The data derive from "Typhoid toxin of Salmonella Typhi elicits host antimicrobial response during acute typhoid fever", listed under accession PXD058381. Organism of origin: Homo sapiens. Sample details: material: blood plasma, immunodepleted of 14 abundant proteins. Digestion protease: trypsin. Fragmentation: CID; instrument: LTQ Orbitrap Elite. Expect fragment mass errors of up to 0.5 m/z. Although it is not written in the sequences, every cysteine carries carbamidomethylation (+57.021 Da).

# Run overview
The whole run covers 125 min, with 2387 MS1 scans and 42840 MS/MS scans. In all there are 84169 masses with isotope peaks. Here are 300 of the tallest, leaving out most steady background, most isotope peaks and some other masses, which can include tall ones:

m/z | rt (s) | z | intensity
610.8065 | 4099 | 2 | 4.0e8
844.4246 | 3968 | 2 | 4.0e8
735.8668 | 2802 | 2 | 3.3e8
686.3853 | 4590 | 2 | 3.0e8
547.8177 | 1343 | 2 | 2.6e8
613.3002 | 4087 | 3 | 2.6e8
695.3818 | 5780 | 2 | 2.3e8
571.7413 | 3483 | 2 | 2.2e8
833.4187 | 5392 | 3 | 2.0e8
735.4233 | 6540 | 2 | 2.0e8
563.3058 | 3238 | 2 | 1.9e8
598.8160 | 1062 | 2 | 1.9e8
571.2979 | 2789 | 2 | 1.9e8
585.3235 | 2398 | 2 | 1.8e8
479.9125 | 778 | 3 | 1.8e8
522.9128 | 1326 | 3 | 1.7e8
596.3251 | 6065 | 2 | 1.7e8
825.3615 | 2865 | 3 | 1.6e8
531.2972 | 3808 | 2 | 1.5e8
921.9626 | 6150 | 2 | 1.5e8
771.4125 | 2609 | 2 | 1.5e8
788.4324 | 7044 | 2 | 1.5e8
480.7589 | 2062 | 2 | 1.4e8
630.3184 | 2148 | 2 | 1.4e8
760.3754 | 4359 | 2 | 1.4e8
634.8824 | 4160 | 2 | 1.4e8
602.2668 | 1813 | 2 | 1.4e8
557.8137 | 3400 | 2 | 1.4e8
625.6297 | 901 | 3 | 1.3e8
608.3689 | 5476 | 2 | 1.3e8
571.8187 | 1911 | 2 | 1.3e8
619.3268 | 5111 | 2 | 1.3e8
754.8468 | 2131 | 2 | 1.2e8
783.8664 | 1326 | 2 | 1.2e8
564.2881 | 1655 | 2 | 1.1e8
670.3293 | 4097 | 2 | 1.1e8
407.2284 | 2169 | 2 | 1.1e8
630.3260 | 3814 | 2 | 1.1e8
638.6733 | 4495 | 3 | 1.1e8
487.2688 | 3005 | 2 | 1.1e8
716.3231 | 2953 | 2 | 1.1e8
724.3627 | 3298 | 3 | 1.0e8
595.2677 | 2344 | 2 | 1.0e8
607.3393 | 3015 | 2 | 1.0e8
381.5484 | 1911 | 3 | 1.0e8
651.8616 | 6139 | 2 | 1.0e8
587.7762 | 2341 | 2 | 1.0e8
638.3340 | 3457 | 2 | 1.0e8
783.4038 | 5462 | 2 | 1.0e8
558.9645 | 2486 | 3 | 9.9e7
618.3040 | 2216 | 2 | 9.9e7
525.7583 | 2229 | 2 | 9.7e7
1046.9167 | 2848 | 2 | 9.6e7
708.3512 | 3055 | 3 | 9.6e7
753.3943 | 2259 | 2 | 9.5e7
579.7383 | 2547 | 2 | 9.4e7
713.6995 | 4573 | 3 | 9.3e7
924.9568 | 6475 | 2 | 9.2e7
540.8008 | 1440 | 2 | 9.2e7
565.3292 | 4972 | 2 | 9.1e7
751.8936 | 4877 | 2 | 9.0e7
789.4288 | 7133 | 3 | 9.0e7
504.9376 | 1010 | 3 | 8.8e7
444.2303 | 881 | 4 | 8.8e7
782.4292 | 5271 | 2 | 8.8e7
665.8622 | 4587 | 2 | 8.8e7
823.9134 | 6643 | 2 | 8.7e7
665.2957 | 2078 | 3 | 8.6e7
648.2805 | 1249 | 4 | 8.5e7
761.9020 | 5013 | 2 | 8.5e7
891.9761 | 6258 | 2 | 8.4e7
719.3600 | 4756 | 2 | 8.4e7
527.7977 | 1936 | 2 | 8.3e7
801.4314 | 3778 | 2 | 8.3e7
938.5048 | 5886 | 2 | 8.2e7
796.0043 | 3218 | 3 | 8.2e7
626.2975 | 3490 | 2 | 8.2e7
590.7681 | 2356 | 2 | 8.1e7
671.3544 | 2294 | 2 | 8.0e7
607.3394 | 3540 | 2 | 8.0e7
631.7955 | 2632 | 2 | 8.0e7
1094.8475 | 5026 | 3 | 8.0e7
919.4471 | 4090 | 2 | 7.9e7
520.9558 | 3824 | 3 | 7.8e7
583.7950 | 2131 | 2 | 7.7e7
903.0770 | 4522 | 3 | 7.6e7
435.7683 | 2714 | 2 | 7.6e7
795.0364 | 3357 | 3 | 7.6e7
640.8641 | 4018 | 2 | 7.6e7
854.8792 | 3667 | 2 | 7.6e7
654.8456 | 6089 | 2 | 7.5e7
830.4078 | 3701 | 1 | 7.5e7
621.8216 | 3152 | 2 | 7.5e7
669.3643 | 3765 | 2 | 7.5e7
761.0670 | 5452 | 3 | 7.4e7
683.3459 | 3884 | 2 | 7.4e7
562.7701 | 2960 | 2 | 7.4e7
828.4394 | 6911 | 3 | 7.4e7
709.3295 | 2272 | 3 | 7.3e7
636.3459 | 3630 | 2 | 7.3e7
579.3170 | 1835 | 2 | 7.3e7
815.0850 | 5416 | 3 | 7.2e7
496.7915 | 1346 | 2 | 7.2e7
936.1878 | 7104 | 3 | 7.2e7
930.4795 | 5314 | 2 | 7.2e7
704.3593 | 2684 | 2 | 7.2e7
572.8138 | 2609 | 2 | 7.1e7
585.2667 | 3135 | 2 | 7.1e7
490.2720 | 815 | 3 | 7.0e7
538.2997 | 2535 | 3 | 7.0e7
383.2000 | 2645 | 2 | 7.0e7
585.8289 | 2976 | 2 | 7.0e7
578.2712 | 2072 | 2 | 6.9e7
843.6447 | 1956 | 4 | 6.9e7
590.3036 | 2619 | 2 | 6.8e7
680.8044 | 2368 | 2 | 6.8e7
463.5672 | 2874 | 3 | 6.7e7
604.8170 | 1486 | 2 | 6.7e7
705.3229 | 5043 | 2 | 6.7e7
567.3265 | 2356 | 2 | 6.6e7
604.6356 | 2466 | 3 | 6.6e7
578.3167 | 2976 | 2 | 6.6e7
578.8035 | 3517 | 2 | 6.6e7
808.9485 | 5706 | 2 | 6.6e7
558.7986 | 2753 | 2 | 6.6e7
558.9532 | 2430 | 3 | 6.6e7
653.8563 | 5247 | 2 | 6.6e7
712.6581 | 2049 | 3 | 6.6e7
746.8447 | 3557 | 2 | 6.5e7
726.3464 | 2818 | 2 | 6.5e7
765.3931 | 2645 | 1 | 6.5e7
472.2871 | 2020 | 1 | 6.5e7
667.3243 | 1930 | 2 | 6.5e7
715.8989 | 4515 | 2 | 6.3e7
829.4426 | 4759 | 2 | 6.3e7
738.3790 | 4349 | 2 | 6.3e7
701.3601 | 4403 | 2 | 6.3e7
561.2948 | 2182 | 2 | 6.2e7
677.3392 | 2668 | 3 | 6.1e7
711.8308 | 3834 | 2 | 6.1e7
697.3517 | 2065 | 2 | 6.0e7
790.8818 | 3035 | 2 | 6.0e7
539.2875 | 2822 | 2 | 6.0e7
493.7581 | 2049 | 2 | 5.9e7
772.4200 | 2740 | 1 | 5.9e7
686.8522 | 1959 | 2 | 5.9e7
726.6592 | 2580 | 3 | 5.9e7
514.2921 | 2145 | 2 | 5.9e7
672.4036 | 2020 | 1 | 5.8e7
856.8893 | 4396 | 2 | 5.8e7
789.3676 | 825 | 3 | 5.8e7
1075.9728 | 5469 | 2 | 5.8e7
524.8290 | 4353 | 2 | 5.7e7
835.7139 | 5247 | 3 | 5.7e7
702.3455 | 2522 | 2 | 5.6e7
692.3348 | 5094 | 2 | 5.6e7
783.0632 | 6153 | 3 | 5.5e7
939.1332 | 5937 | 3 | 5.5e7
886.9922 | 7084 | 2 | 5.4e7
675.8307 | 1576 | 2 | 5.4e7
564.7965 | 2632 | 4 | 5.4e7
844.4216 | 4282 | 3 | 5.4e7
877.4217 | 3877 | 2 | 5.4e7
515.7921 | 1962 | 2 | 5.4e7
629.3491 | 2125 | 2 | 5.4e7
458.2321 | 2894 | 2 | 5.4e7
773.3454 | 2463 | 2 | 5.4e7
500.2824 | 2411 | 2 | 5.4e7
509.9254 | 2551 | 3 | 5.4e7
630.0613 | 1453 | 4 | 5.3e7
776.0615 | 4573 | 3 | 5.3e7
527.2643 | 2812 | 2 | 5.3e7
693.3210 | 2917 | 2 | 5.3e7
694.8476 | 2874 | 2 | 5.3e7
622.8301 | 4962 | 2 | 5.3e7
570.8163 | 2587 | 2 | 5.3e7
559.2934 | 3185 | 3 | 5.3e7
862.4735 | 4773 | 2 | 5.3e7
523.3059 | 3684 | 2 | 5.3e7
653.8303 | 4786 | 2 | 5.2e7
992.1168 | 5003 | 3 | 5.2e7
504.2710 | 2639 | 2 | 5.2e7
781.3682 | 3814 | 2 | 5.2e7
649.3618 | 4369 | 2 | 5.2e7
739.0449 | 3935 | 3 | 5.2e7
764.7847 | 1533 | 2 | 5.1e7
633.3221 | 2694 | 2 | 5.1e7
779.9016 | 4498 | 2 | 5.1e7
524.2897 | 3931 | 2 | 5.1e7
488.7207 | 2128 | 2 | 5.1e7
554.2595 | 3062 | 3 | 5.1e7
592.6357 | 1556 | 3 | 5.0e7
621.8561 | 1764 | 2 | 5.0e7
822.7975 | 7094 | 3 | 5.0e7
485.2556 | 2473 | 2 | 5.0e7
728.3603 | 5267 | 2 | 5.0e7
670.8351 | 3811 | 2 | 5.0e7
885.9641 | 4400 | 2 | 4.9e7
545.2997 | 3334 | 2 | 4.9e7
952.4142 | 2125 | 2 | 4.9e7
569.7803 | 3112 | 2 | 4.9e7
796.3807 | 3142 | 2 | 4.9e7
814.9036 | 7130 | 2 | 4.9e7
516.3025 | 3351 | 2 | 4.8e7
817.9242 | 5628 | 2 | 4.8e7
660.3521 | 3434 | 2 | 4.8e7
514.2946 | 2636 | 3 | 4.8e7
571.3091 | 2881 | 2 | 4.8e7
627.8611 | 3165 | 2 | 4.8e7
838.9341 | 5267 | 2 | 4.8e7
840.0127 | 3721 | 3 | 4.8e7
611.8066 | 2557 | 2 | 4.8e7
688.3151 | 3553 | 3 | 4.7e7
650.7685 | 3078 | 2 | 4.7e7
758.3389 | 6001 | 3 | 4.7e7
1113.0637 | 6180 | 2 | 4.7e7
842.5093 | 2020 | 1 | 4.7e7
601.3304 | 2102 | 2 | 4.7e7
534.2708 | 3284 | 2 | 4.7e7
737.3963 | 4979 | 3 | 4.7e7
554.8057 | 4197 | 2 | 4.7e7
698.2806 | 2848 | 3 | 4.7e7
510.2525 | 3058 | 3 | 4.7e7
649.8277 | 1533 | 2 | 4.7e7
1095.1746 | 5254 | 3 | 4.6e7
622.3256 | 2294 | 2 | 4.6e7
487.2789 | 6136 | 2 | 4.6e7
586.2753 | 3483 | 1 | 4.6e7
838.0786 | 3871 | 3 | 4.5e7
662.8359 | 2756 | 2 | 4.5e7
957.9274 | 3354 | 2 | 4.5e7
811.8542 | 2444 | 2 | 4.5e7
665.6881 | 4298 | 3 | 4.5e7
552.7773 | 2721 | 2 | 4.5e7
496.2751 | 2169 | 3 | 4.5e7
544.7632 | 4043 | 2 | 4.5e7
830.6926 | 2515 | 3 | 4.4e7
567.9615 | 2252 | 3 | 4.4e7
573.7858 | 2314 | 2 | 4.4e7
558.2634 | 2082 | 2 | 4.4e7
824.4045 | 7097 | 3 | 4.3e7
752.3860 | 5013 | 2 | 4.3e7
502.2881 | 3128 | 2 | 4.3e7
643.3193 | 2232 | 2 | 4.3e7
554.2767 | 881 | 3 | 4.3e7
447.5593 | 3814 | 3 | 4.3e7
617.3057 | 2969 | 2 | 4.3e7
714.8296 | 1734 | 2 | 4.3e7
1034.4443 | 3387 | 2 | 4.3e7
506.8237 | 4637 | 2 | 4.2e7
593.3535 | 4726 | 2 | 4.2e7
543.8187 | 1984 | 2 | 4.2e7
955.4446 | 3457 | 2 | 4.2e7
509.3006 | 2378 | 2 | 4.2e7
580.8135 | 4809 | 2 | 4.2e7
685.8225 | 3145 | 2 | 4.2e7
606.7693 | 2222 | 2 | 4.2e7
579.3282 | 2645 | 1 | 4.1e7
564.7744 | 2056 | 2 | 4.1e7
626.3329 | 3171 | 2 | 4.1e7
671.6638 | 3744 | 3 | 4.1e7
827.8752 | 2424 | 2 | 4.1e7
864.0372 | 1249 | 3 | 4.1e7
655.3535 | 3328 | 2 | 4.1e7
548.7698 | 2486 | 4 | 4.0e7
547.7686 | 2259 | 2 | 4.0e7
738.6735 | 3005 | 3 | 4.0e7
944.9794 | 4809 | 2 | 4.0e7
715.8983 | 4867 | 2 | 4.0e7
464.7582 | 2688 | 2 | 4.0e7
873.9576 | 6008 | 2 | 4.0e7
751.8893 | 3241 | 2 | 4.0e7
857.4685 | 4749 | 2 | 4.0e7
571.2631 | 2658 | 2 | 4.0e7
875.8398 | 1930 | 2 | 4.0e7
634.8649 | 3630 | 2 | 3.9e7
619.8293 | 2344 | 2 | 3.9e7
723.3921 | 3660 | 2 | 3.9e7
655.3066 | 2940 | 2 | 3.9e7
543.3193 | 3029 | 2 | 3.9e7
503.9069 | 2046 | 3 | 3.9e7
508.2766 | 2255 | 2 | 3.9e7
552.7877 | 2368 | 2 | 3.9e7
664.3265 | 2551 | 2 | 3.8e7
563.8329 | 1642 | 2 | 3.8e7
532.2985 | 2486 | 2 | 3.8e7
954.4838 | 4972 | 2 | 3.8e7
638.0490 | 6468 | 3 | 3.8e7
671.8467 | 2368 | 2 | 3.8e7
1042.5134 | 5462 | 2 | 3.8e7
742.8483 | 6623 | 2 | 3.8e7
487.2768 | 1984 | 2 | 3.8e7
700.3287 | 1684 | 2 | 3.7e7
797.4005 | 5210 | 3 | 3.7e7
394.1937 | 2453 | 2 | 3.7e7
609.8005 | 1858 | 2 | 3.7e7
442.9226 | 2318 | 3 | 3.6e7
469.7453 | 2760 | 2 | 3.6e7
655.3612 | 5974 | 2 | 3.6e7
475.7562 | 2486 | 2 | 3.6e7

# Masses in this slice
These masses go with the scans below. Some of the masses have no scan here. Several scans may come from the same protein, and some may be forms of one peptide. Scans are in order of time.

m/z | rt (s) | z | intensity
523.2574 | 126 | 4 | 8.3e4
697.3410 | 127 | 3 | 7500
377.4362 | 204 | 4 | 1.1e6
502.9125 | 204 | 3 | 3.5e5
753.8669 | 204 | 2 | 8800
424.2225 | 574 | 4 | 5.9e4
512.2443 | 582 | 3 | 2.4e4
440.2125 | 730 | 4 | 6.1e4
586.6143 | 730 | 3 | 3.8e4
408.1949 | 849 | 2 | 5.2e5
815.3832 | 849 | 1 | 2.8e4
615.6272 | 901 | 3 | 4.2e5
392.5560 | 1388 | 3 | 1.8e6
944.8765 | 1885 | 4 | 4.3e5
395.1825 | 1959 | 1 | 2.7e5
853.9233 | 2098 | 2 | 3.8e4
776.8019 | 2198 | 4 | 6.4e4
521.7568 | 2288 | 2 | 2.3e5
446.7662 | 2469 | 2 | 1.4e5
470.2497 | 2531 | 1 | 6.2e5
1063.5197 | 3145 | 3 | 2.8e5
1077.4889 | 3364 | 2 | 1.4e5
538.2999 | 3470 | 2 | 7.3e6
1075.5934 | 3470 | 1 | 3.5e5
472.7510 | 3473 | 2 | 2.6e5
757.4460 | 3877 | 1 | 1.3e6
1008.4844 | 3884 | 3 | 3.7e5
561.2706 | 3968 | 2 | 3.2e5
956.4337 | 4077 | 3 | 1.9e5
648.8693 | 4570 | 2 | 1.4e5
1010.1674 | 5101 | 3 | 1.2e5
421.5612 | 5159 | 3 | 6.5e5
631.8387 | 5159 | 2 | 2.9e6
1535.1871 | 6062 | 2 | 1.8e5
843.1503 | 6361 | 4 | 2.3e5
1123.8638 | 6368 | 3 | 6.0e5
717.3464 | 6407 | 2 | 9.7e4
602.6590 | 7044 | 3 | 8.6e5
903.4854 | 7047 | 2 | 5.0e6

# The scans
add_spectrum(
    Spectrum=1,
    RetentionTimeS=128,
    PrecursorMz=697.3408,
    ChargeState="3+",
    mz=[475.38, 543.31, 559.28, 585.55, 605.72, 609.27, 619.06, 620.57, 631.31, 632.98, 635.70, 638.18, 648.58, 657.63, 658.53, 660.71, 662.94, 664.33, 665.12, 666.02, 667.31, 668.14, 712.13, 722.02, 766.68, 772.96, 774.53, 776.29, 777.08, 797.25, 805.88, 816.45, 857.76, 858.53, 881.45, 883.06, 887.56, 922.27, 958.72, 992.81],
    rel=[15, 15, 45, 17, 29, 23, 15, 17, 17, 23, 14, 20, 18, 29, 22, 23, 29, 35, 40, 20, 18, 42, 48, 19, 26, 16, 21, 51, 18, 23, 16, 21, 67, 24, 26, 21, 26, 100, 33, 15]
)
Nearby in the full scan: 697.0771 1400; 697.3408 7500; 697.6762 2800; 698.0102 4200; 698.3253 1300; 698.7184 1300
Rank 1: SCEYKGRPPKAGAEPASER - 99%
From: Isoform LMW of Kininogen-1 (KNG1, P01042-2) (or a close relative)
Fragment assignments:
559.28: y(5)
638.18: b(11)(2+)
712.13: y(14)(2+)
766.68: b(14)(2+)
776.29: y(15)(2+)
816.45: y(8)
857.76: y(16)(2+)
881.45: b(7)
887.56: y(9)
922.27: y(17)(2+)
958.72: b(18)(2+)

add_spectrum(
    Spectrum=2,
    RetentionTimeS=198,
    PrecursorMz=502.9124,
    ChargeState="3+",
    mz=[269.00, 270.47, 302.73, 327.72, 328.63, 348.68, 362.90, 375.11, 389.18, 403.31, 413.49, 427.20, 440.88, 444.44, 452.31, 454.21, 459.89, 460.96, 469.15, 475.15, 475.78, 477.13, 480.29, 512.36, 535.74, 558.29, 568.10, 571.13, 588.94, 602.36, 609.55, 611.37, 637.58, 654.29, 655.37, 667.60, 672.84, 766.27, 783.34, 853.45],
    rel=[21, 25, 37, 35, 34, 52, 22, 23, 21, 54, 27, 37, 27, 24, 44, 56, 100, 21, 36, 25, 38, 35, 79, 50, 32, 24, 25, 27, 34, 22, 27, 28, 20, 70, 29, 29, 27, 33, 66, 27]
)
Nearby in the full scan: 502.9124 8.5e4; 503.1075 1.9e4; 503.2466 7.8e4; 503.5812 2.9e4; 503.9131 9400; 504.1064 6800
Rank 1: ERGHMLENHVER - 99%
From: Inter-alpha-trypsin inhibitor heavy chain H1 (ITIH1, P19827)
Fragment assignments:
327.72: y(5)(2+)
362.90: b(6)(2+)
389.18: y(9)(3+)
403.31: y(3)
427.20: b(7)(2+)
480.29: b(4)
602.36: b(10)(2+) or y(10)-H2O(2+)
611.37: b(5) or y(10)(2+)
654.29: y(5)
655.37: y(5) M+1
783.34: y(6)
853.45: b(7)

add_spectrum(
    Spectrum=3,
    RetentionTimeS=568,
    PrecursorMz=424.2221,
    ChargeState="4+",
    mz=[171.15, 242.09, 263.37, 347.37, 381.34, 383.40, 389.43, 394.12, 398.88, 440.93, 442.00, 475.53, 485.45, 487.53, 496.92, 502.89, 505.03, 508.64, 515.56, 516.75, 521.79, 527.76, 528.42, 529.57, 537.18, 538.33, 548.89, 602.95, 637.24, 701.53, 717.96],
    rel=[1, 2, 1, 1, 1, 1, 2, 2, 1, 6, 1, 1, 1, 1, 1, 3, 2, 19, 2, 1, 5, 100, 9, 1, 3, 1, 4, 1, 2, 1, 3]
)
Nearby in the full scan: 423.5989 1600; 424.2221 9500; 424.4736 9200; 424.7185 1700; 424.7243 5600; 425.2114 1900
Rank 1: LRKEIHDHM(+15.99)EQ(+0.98)LK - 70%
From: Nesprin-1 (SYNE1, Q8NF91), if the peptide is right
Fragment assignments:
515.56: b(8)(2+)
527.76: y(8)(2+) or y(12)(3+)
717.96: b(11)(2+)

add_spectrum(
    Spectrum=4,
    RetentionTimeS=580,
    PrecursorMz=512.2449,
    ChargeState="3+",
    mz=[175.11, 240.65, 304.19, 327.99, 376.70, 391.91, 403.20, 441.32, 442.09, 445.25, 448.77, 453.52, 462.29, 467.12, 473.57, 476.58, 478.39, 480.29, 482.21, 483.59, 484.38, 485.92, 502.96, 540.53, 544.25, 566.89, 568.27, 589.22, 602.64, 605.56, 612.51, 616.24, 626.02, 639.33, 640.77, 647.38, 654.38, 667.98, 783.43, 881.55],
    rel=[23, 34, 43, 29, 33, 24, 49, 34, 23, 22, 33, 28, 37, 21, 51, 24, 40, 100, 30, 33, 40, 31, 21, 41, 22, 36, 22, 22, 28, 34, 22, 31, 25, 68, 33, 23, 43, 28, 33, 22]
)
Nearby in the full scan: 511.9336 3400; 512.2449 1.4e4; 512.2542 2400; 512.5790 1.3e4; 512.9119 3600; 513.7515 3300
Rank 1: unknown

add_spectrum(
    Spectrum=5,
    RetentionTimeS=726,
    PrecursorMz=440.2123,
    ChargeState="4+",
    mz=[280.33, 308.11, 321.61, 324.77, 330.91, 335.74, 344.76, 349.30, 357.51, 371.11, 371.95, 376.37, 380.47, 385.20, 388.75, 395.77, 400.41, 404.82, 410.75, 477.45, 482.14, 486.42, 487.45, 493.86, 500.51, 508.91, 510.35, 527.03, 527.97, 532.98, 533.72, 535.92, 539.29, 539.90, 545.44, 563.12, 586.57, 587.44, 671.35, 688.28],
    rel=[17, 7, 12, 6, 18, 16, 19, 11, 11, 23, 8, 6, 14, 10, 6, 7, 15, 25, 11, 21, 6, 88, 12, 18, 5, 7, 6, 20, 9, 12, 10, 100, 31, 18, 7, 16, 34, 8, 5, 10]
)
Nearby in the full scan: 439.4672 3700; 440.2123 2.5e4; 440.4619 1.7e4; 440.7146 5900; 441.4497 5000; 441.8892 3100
Rank 1: AAHCFTVDDKEHSIK - 99%
From: Complement factor B (CFB, P00751)
Fragment assignments:
280.33: b(3) or y(7)-H2O(3+)
324.77: y(8)(3+)
344.76: b(6)(2+)
486.42: y(8)(2+)
493.86: y(12)(3+)
535.92: y(9)(2+)
539.29: y(13)(3+)
586.57: y(10)(2+)
688.28: b(6)

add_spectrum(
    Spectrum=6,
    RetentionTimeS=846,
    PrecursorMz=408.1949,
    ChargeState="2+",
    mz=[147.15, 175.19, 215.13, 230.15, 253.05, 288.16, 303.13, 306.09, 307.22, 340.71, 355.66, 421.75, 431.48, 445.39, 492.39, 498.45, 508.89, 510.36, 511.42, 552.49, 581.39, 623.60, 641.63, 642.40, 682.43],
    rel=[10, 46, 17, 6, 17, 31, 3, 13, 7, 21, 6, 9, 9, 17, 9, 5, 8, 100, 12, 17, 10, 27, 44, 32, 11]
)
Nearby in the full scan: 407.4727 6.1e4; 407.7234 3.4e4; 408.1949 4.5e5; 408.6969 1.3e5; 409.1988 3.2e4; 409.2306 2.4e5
Rank 1: SSMTPHR - 85%
From: Plasminogen (PLG, P00747) (or a close relative)
Fragment assignments:
147.15: a(2)
175.19: y(1) or b(2)
288.16: b(3)-H2O
306.09: b(3)
355.66: y(6)-H2O(2+)
492.39: y(4)-H2O
510.36: y(4)
511.42: y(4) M+1
641.63: y(5)

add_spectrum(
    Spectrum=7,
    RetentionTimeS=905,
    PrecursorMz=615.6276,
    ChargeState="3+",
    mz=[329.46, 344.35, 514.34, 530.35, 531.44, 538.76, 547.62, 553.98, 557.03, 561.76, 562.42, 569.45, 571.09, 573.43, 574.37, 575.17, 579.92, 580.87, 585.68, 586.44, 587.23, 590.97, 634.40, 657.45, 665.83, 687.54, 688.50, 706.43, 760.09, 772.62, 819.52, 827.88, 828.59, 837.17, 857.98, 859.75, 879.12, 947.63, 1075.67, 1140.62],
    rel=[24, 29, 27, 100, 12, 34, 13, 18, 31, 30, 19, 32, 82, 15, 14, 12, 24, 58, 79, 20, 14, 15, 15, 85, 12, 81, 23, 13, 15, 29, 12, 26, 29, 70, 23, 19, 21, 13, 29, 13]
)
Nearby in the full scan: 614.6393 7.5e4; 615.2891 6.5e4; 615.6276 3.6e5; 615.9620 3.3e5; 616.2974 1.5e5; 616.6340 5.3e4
Rank 1: SGRDTPASVDSIPLEWD - 25%
From: Nesprin-1 (SYNE1, Q8NF91), if the peptide is right
Fragment assignments:
562.42: y(4)
772.62: y(6) or b(8)
859.75: y(7)

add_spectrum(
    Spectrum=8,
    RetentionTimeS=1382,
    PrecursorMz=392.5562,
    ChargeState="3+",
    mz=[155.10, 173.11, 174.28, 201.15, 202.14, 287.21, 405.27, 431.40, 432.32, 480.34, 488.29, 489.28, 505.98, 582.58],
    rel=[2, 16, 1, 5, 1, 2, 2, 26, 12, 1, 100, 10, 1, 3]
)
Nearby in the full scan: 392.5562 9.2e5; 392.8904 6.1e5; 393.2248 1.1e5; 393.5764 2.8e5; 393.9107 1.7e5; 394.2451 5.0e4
Rank 1: no confident match

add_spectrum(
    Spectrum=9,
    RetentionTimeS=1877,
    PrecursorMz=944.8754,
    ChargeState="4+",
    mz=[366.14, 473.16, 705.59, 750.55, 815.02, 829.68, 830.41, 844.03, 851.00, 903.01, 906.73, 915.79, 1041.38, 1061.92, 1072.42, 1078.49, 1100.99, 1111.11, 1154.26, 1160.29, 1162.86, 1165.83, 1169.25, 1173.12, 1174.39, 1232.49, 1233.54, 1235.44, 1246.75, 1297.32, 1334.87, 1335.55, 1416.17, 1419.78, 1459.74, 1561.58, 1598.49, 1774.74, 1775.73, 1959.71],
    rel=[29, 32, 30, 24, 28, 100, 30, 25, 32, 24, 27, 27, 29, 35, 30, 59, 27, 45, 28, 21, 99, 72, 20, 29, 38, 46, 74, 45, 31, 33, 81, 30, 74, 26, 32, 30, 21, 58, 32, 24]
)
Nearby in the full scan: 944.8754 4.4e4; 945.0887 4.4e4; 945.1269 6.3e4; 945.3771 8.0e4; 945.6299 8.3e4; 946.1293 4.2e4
Rank 1: QCPNDCSQHGVCQDGVCICWEGYVSEDCSIR as its M+1 isotope - 40%
From: Tenascin-X (TNXB, P22105), if the peptide is right
Fragment assignments:
844.03: b(14)(2+)
1246.75: y(20)(2+)

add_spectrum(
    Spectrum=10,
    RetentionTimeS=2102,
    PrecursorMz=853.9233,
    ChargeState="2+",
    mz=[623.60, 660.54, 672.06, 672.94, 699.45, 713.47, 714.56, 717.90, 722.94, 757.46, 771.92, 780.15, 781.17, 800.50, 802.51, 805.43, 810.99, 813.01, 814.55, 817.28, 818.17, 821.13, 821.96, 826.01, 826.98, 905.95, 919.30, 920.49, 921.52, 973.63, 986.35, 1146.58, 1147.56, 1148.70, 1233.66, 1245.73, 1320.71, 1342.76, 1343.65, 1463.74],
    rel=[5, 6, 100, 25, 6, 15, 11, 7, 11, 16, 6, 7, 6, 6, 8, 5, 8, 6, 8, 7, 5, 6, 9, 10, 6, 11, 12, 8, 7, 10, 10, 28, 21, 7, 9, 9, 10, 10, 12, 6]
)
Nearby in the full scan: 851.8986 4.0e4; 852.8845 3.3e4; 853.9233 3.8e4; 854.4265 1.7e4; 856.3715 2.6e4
Rank 1: SGELSSPEYPRPYPK - 99%
From: Mannan-binding lectin serine protease 2 (MASP2, O00187)
Fragment assignments:
660.54: y(5)
757.46: y(6)
920.49: y(7)
1146.58: y(9)
1147.56: y(9) M+1
1233.66: y(10)
1320.71: y(11)
1463.74: b(13)

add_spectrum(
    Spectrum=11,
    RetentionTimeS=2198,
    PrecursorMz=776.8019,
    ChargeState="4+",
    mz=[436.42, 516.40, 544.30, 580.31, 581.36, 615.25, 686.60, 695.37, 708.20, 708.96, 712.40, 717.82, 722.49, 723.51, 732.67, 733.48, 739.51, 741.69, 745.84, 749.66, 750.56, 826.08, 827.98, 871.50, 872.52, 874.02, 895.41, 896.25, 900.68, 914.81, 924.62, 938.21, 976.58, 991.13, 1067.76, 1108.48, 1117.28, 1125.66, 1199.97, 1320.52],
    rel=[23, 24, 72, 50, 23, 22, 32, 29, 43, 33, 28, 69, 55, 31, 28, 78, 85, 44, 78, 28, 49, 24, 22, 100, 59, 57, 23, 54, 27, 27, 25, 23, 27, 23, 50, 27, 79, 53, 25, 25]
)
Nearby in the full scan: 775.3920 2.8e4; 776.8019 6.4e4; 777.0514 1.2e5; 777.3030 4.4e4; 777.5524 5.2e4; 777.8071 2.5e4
Rank 1: RQCVPTEPCEDAEDDCGNDFQCSTGR as its M+1 isotope - 40% or RQCVPTEPCEDAEDDCGN(+0.98)DFQCSTGR - 40%
The extra dalton could be deamidation or an isotope peak.
From: Complement component C9 (C9, P02748), if the peptide is right
Fragment assignments (top candidate):
436.42: b(7)(2+)
516.40: a(4)
544.30: b(4)
580.31: y(5)
581.36: y(5) M+1
708.20: y(6)
722.49: b(12)(2+)
871.50: b(7)
872.52: b(7) M+1
914.81: y(16)-H2O(2+)
1067.76: b(18)(2+)
1117.28: y(19)(2+)

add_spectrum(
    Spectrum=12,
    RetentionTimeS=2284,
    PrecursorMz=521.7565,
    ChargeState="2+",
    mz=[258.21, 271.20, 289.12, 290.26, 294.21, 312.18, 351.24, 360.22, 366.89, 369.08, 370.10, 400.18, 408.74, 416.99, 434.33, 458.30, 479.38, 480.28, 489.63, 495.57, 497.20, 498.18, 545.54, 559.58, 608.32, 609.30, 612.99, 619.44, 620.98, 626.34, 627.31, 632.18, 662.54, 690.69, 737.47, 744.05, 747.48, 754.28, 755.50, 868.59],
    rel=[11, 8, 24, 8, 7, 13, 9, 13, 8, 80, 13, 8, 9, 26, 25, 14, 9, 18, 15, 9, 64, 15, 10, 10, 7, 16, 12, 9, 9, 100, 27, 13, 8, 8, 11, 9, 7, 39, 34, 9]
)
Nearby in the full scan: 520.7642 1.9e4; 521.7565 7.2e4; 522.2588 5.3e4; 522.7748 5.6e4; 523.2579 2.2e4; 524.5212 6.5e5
Rank 1: (+27.99)-FLQEQGHR - 85%
From: Complement component C8 gamma chain (C8G, P07360)
Fragment assignments:
271.20: b(2)-H2O
289.12: b(2)
294.21: y(2)-H2O
312.18: y(2)
351.24: y(3)-H2O
369.08: y(3)
370.10: y(3) M+1
400.18: b(3)-NH3
416.99: b(3)
434.33: y(7)(2+)
480.28: y(4)-NH3
497.20: y(4)
498.18: y(4) M+1
608.32: y(5)-H2O
609.30: y(5)-NH3
626.34: y(5)
627.31: y(5) M+1
754.28: y(6)

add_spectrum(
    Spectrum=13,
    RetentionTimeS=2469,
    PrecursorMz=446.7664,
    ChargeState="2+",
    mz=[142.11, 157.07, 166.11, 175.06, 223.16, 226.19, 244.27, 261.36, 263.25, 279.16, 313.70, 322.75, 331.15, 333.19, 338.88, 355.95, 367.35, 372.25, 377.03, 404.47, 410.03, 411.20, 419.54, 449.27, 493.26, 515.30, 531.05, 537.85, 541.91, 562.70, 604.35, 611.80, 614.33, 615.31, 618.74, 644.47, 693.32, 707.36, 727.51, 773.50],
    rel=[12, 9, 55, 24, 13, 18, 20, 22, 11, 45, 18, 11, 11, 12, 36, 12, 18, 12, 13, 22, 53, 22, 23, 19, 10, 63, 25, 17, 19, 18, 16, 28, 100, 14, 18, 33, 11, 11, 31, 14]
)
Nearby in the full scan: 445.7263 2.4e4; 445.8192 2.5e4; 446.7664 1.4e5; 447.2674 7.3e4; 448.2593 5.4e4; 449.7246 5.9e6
Rank 1: (+27.99)-HLVALSPK - 85%
From: Corticosteroid-binding globulin (SERPINA6, P08185)
Fragment assignments:
166.11: b(1)
226.19: y(2)-H2O
244.27: y(2)
279.16: b(2)
331.15: y(3)
449.27: b(4)
515.30: y(5)
614.33: y(6)
615.31: y(6) M+1
727.51: y(7)

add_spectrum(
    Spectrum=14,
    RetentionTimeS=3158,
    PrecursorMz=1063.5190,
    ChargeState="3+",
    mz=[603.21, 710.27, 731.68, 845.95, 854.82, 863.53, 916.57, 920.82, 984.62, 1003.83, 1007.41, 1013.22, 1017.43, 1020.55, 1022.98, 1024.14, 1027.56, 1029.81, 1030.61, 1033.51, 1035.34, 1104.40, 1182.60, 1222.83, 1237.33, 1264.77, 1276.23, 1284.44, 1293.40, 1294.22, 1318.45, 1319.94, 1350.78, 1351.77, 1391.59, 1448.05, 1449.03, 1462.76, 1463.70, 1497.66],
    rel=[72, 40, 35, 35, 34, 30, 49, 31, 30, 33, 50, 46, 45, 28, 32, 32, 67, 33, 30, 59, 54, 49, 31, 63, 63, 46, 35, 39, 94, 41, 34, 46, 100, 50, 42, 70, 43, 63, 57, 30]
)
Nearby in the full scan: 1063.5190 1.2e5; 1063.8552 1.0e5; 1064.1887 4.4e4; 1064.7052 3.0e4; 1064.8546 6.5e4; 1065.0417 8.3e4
Rank 1: GHVLFRPTVSQQQSCPTCSTSLLN(+0.98)GHFK as its M+1 isotope - 80% or GHVLFRPTVSQQ(+0.98)QSCPTCSTSLLN(+0.98)GHFK - 5%
From: Inter-alpha-trypsin inhibitor heavy chain H1 (ITIH1, P19827)
Fragment assignments (top candidate):
603.21: y(5)
710.27: b(6)
863.53: b(15)(2+)
916.57: y(8)
1007.41: b(9)
1017.43: y(9)
1104.40: y(10)
1222.83: b(11)
1264.77: y(11)
1293.40: b(23)(2+)
1350.78: b(12) or b(24)(2+)
1391.59: y(24)(2+)
1448.05: y(25)(2+) or b(26)(2+)
1462.76: y(13)
1463.70: y(13) M+1
1497.66: y(26)(2+)

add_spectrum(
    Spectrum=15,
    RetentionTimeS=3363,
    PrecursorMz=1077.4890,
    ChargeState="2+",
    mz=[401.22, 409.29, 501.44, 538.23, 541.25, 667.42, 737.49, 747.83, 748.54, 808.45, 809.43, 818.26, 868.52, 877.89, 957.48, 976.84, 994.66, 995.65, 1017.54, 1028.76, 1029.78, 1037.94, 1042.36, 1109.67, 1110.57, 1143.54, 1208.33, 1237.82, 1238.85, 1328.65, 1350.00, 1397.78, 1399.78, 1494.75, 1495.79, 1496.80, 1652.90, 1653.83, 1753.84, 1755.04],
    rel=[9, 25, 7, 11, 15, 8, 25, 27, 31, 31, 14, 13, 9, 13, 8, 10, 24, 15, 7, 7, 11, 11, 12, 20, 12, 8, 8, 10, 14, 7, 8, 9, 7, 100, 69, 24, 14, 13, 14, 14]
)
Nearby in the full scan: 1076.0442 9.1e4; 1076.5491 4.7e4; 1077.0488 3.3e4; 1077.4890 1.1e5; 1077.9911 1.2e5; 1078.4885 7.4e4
Rank 1: (+27.99)-ATTVTGTPCQDWAAQEPHR - 70% or ATT(+27.99)VTGTPCQDWAAQEPHR - 10% or AT(+27.99)TVTGTPCQDWAAQEPHR - 10%
The doubt is over which residue is modified.
From: Plasminogen (PLG, P00747)
Fragment assignments (top candidate):
401.22: b(4)
409.29: y(3)
538.23: y(4)
541.25: b(6)-H2O
737.49: y(6)
747.83: y(12)(2+)
808.45: y(7)
809.43: y(7) M+1
868.52: y(15)-H2O(2+)
994.66: y(8)
995.65: y(8) M+1
1017.54: a(10)
1109.67: y(9)
1110.57: y(9) M+1
1143.54: b(11)-NH3
1237.82: y(10)
1328.65: b(12)-H2O
1397.78: y(11)
1399.78: b(13)-H2O
1494.75: y(12)
1495.79: y(12) M+1
1652.90: y(14)
1653.83: y(14) M+1
1753.84: y(15)

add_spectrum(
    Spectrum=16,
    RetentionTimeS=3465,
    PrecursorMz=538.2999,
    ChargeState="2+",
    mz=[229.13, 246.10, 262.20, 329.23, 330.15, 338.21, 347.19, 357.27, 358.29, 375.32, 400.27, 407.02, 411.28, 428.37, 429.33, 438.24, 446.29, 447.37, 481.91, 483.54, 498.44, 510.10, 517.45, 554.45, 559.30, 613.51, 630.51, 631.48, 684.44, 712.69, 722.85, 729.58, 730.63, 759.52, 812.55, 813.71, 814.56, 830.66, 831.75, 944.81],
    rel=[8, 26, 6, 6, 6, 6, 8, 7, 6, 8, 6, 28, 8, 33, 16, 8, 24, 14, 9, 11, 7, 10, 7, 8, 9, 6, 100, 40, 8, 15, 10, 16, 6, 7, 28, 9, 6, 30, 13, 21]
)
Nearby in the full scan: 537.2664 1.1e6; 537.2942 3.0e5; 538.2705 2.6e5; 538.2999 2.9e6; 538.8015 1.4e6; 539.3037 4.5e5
Rank 1: MNTVIAALSR - 99%
From: Corticosteroid-binding globulin (SERPINA6, P08185)
Fragment assignments:
229.13: b(2)-NH3
246.10: b(2)
262.20: y(2)
329.23: b(3)-H2O
330.15: b(3)-NH3
347.19: b(3)
357.27: y(3)-H2O
375.32: y(3)
407.02: y(8)-H2O(2+)
428.37: b(4)-H2O or y(4)-H2O
446.29: b(4) or y(4)
517.45: y(5)
559.30: b(5)
630.51: y(6)
631.48: y(6) M+1
684.44: b(7)-NH3
729.58: y(7)
730.63: y(7) M+1
812.55: y(8)-H2O
813.71: y(8)-H2O M+1
830.66: y(8)
831.75: y(8) M+1
944.81: y(9)

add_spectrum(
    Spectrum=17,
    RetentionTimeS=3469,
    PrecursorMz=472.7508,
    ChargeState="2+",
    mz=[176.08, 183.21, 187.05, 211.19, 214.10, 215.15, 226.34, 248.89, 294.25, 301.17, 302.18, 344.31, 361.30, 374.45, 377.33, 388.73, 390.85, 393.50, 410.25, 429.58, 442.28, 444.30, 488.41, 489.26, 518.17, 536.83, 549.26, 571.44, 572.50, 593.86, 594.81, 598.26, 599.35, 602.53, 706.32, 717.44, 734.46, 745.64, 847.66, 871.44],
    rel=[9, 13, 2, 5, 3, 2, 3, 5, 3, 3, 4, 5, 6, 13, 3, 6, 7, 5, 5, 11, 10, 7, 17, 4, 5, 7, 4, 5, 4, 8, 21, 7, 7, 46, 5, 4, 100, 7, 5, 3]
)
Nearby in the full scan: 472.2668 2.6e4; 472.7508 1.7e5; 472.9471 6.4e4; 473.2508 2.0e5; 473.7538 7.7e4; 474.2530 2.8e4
Rank 1: PIYNPGQR - 95%
From: Complement C4-B (C4B, P0C0L5) (or a close relative)
Fragment assignments:
183.21: a(2)
211.19: b(2)
374.45: b(3)
488.41: b(4)
489.26: b(4) M+1
571.44: y(5)
717.44: y(6)-NH3
734.46: y(6)
847.66: y(7)

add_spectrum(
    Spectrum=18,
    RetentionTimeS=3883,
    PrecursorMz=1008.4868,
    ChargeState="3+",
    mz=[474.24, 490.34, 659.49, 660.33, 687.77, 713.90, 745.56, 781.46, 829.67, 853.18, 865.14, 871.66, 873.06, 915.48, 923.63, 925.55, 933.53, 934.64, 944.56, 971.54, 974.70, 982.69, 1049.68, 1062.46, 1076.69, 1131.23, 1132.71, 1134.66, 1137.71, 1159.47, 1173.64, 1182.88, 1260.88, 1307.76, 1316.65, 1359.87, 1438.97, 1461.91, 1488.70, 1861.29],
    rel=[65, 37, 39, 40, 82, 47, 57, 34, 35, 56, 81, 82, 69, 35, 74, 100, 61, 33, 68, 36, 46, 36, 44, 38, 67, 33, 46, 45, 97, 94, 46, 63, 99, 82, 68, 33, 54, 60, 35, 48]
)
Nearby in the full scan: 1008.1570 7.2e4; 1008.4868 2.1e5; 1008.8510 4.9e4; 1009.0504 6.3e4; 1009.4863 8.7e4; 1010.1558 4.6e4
Rank 1: RPGDVWTLPDQCHTVTCQPDGQTLLK as its M+1 isotope - 70% or RPGDVWTLPDQ(+0.98)CHTVTCQPDGQTLLK - 5%
From: von Willebrand factor (VWF, P04275), if the peptide is right
Fragment assignments (top candidate):
474.24: y(4)
659.49: y(6)
871.66: y(8)
925.55: b(8)
1049.68: y(18)(2+)
1076.69: b(18)(2+)
1137.71: b(10)
1159.47: y(10)
1182.88: b(20)(2+)
1260.88: y(11)
1359.87: y(12)
1438.97: b(25)(2+)

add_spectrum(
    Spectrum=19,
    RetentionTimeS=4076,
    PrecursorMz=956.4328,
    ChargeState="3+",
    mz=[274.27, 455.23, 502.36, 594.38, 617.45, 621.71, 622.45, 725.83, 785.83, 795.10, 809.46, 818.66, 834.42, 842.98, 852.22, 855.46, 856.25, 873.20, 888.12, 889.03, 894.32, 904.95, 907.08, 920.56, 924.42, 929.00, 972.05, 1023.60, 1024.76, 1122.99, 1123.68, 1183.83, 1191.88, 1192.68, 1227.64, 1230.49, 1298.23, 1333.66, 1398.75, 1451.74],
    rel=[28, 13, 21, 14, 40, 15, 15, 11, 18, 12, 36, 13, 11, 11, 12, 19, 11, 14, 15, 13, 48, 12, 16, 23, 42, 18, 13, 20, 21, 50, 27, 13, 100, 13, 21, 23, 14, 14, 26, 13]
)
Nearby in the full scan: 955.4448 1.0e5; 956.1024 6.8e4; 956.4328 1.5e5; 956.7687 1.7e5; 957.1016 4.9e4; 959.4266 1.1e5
Rank 1: ADVQAHGEGQEFSITCLVDEEEM(+15.99)KK as its M+1 isotope - 85%
From: Inter-alpha-trypsin inhibitor heavy chain H1 (ITIH1, P19827)
Fragment assignments:
594.38: a(6)
622.45: b(6)
785.83: b(15)(2+)
795.10: y(20)(3+)
809.46: y(6)
818.66: y(21)(3+)
873.20: y(14)(2+)
894.32: y(23)(3+)
924.42: y(7)
972.05: b(18)(2+)
1023.60: y(8)
1122.99: y(19)(2+)
1191.88: y(20)(2+)
1451.74: b(14)-H2O

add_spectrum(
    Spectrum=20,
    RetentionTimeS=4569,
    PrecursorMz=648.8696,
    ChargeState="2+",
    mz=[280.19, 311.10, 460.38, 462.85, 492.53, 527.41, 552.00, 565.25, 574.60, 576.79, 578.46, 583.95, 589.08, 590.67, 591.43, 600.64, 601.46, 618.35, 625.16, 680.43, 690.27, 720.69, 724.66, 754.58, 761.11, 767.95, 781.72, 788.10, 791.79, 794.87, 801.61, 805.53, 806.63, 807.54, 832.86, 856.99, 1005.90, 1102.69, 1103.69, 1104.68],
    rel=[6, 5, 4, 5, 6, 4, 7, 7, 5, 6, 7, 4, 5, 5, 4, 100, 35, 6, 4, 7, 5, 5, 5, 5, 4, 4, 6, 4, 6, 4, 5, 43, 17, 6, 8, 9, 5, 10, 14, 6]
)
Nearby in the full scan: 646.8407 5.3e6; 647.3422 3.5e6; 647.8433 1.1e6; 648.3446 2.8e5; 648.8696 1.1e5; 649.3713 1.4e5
Rank 1: PPPSIPTFATLR - 99%
From: Beta-2-glycoprotein 1 (APOH, P02749)
Fragment assignments:
460.38: y(4)
492.53: b(5)
552.00: y(10)(2+)
600.64: y(11)(2+)
805.53: y(7)
806.63: y(7) M+1
1102.69: y(10)

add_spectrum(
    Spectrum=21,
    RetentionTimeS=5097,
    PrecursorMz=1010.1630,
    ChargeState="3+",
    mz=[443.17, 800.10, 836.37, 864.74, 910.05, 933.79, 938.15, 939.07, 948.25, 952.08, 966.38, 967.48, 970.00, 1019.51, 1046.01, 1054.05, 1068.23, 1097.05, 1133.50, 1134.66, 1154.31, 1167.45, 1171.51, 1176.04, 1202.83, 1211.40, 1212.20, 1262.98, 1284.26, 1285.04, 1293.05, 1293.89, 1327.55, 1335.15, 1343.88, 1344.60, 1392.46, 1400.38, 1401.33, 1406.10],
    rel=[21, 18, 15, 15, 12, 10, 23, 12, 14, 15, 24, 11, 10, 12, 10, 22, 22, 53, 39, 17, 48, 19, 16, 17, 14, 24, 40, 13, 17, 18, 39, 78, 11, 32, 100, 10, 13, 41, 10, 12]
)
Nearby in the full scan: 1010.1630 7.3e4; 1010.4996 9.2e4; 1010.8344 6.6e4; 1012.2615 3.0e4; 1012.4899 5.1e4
Rank 1: MPITYDN(+0.98)GFLFIHTDKPVYTPDQSVK as its M+1 isotope - 60% or MPITYDN(+0.98)GFLFIHTDKPVYTPDQ(+0.98)SVK - 25%
The extra dalton could be deamidation or an isotope peak.
From: Complement C5 (C5, P01031)
Fragment assignments (top candidate):
443.17: b(4)
836.37: b(7)
864.74: y(15)(2+)
933.79: y(24)(3+)
938.15: y(16)(2+)
948.25: b(16)(2+)
966.38: y(25)(3+)
1019.51: y(9)-NH3
1046.01: b(18)(2+)
1068.23: y(18)(2+)
1097.05: y(19)(2+)
1133.50: y(10)
1134.66: y(10) M+1
1154.31: y(20)(2+)
1211.40: y(21)(2+)
1284.26: b(22)(2+) or y(22)-H2O(2+)
1293.05: y(22)(2+)
1343.88: y(23)(2+)
1400.38: y(24)(2+)

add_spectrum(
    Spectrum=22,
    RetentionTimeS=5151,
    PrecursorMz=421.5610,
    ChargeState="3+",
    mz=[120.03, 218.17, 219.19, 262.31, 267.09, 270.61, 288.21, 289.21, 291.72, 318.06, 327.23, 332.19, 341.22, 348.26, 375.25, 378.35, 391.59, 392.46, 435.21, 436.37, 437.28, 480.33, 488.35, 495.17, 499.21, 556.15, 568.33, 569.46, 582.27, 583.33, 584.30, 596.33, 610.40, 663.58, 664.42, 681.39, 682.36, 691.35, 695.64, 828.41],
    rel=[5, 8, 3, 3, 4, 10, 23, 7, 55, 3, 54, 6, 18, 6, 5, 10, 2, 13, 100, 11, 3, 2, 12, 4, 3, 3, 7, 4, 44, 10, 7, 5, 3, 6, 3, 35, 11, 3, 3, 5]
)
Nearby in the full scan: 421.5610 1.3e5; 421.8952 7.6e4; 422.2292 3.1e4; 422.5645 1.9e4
Rank 1: AN(+0.98)HPFLFFIR - 90%
From: Serpin B12 (SERPINB12, Q96P63) (or a close relative)
Fragment assignments:
120.03: imm(F)
218.17: y(3)(2+)
288.21: y(2)
291.72: y(4)(2+)
341.22: b(6)(2+)
348.26: y(5)(2+)
435.21: y(3)
436.37: y(3) M+1
488.35: b(8)(2+)
568.33: b(5)
582.27: y(4)
583.33: y(4) M+1
596.33: y(9)(2+)
681.39: b(6)
682.36: b(6) M+1
828.41: b(7)

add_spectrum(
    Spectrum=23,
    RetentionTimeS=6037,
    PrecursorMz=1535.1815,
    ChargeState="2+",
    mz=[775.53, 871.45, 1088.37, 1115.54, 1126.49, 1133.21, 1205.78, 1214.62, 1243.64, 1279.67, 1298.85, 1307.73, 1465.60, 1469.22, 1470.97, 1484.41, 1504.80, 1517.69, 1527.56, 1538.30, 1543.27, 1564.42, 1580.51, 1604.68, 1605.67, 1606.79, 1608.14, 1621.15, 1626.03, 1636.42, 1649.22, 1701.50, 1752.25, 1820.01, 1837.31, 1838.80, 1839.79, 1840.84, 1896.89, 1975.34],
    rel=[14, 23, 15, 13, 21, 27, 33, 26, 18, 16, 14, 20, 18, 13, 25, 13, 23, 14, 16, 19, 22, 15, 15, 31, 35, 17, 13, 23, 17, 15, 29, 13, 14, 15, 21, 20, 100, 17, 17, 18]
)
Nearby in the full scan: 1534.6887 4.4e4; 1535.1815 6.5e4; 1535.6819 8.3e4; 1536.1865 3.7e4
Rank 1: YTTFEYPN(+0.98)TISFSCNTGFYLNGADSAK - 60% or YTTFEYPNTISFSCN(+0.98)TGFYLNGADSAK - 15%
The doubt is over which residue is modified.
From: Beta-2-glycoprotein 1 (APOH, P02749), if the peptide is right
Fragment assignments (top candidate):
775.53: y(8)
1133.21: y(21)(2+)
1205.78: y(22)-H2O(2+)
1214.62: b(10)-NH3 or y(22)(2+)
1243.64: y(12)
1465.60: b(12)
1517.69: y(14)
1604.68: y(15)
1605.67: y(15) M+1
1838.80: y(17)

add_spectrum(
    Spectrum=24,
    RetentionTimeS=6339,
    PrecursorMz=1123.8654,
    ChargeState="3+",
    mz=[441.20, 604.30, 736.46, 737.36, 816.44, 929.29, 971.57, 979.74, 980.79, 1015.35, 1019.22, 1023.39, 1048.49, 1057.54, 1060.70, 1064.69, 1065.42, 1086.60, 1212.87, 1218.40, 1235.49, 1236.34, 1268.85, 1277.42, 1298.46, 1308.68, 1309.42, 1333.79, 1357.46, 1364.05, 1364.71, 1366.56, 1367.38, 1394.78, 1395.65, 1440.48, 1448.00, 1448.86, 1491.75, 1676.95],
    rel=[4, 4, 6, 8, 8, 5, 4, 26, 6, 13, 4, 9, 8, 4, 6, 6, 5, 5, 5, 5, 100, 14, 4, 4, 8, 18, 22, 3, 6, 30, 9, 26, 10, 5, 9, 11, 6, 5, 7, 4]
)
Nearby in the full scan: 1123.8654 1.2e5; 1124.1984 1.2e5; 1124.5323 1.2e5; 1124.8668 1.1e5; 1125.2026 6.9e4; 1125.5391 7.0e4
Rank 1: QPYSYDFPEDVAPALGTSFSHMLGATNPTQK - 90%
From: Complement C2 (C2, P06681)
Fragment assignments:
737.36: b(6)-NH3
816.44: y(8)
979.74: y(19)(2+)
1015.35: y(20)(2+)
1060.70: y(10)
1064.69: y(21)(2+)
1235.49: y(24)(2+)
1308.68: y(25)(2+)
1366.56: y(26)(2+)
1395.65: b(12)-NH3
1448.00: y(27)(2+)
1676.95: y(16)

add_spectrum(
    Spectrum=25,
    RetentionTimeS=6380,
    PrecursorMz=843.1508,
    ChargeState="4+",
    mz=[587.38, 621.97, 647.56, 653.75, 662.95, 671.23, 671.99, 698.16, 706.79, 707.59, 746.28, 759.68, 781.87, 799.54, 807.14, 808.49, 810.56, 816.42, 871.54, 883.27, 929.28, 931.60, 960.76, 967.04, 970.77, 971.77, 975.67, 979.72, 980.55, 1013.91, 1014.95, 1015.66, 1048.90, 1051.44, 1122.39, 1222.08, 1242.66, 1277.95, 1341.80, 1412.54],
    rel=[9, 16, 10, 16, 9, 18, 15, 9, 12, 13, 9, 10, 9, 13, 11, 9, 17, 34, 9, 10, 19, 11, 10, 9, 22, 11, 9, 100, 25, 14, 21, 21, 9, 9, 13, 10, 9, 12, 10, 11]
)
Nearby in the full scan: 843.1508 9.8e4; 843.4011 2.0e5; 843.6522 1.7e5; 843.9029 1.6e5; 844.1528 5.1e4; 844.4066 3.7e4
The same neutral mass as scan 24, in a different charge state. Shared peaks include that scan's y(8), y(19)(2+) and y(20)(2+).
Rank 1: QPYSYDFPEDVAPALGTSFSHMLGATNPTQK - 90%
From: Complement C2 (C2, P06681)
Fragment assignments:
587.38: y(5)
810.56: y(15)(2+)
816.42: y(8)
883.27: b(7)-H2O
929.28: y(9)
979.72: y(19)(2+)
1014.95: y(20)(2+)
1048.90: y(29)(3+)
1122.39: y(22)(2+)
1242.66: b(10)
1277.95: b(23)(2+)
1341.80: b(25)(2+)
1412.54: b(12)

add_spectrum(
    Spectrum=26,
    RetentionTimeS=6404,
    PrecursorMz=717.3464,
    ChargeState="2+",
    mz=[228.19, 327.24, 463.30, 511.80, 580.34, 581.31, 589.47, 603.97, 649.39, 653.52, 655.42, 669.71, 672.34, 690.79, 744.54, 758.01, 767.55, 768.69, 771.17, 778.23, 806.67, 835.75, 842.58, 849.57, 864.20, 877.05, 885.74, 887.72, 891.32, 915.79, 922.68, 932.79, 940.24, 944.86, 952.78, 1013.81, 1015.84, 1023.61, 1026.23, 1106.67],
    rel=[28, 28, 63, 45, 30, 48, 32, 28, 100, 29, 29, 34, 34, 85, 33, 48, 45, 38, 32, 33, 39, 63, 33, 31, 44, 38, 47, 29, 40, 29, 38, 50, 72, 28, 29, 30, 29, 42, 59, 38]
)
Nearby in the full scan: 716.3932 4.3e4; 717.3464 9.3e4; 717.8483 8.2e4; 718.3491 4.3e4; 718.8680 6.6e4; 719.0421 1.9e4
Rank 1: (+27.99)-LVGITSWGEGCAR - 75%
From: Plasma kallikrein (KLKB1, P03952), if the peptide is right
Fragment assignments:
228.19: y(2)-H2O
463.30: y(4)
649.39: y(6)
767.55: b(7)-H2O
842.58: b(8)
922.68: y(8)
1023.61: y(9)

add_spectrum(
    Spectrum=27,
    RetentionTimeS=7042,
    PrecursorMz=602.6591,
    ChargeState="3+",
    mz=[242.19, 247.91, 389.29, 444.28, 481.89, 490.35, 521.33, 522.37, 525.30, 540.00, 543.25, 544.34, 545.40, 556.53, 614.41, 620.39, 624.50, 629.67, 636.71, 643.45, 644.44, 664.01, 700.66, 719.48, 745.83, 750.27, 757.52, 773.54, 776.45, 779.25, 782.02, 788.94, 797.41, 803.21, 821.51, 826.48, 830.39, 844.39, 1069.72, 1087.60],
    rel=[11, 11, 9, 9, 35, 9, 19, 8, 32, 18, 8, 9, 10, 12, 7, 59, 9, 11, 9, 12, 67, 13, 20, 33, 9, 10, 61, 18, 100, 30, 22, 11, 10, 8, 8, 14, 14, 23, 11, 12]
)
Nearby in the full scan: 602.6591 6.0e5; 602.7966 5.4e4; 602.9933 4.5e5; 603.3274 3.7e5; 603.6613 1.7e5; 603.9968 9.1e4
Rank 1: FIQVGVISWGVVDVCK - 99%
From: Complement factor B (CFB, P00751)
Fragment assignments:
389.29: b(3)
481.89: y(8)(2+)
521.33: y(4)
522.37: y(4) M+1
525.30: y(9)(2+)
544.34: b(10)(2+)
545.40: b(5)
620.39: y(5)
643.45: b(12)(2+)
644.44: b(6)
719.48: y(6)
757.52: b(7)
773.54: y(14)(2+)
776.45: y(7)
826.48: b(8)-H2O
830.39: b(15)(2+) or y(15)(2+)
1087.60: b(10)

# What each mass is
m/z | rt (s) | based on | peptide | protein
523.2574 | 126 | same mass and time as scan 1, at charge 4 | SCEYKGRPPKAGAEPASER | KNG1 (or a close relative)
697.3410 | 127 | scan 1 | SCEYKGRPPKAGAEPASER | KNG1 (or a close relative)
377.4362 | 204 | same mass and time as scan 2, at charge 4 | ERGHMLENHVER | ITIH1
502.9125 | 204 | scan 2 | ERGHMLENHVER | ITIH1
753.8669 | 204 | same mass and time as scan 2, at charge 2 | ERGHMLENHVER | ITIH1
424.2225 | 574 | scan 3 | LRKEIHDHM(+15.99)EQ(+0.98)LK (uncertain) | SYNE1, if the peptide is right
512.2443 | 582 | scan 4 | unlabelled | -
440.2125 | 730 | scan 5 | AAHCFTVDDKEHSIK | CFB
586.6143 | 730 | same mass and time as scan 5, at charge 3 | AAHCFTVDDKEHSIK | CFB
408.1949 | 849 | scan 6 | SSMTPHR | PLG (or a close relative)
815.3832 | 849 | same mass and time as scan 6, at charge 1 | SSMTPHR | PLG (or a close relative)
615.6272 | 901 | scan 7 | SGRDTPASVDSIPLEWD (only a guess) | SYNE1, if the peptide is right
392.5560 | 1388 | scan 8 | unlabelled | -
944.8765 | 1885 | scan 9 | QCPNDCSQHGVCQDGVCICWEGYVSEDCSIR as its M+1 isotope (only a guess) | TNXB, if the peptide is right
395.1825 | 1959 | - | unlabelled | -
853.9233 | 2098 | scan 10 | SGELSSPEYPRPYPK | MASP2
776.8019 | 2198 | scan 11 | RQCVPTEPCEDAEDDCGNDFQCSTGR as its M+1 isotope (only a guess) | C9, if the peptide is right
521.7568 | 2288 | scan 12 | (+27.99)-FLQEQGHR | C8G
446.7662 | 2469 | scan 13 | (+27.99)-HLVALSPK | SERPINA6
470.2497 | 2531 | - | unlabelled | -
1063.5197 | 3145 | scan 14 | GHVLFRPTVSQQQSCPTCSTSLLN(+0.98)GHFK as its M+1 isotope (modification uncertain) | ITIH1
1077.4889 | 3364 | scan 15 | (+27.99)-ATTVTGTPCQDWAAQEPHR (site uncertain) | PLG
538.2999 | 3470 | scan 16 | MNTVIAALSR | SERPINA6
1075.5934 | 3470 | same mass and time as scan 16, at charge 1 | MNTVIAALSR | SERPINA6
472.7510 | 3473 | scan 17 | PIYNPGQR | C4B (or a close relative)
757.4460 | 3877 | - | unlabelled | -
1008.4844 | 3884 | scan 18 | RPGDVWTLPDQCHTVTCQPDGQTLLK as its M+1 isotope (uncertain) | VWF, if the peptide is right
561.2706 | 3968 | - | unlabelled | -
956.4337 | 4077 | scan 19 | ADVQAHGEGQEFSITCLVDEEEM(+15.99)KK as its M+1 isotope | ITIH1
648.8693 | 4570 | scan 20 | PPPSIPTFATLR | APOH
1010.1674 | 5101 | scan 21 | MPITYDN(+0.98)GFLFIHTDKPVYTPDQSVK as its M+1 isotope (uncertain) | C5
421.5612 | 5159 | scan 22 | AN(+0.98)HPFLFFIR | SERPINB12 (or a close relative)
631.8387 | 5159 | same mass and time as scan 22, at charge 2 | AN(+0.98)HPFLFFIR | SERPINB12 (or a close relative)
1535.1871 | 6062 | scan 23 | YTTFEYPN(+0.98)TISFSCNTGFYLNGADSAK (uncertain) | APOH, if the peptide is right
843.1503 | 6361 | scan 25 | QPYSYDFPEDVAPALGTSFSHMLGATNPTQK | C2
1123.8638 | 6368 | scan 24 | QPYSYDFPEDVAPALGTSFSHMLGATNPTQK | C2
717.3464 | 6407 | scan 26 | (+27.99)-LVGITSWGEGCAR (uncertain) | KLKB1, if the peptide is right
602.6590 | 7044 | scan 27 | FIQVGVISWGVVDVCK | CFB
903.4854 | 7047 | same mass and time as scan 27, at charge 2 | FIQVGVISWGVVDVCK | CFB

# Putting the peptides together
- Scans 2, 14 and 19: 3 peptides of Inter-alpha-trypsin inhibitor heavy chain H1 (ITIH1, P19827). These scans cover residues 230-257, 525-549 and 553-564 of its 911 residues.
- Scans 5 and 27: 2 peptides of Complement factor B (CFB, P00751). These scans cover residues 524-538 and 711-726 of its 764 residues.
- Scans 6 and 15: 2 peptides of Plasminogen (PLG, P00747). These scans cover residues 402-408 and 494-512 of its 810 residues. 1 of the peptides could also come from a close relative.
- Scans 13 and 16: 2 peptides of Corticosteroid-binding globulin (SERPINA6, P08185). These scans cover residues 53-60 and 273-282 of its 405 residues.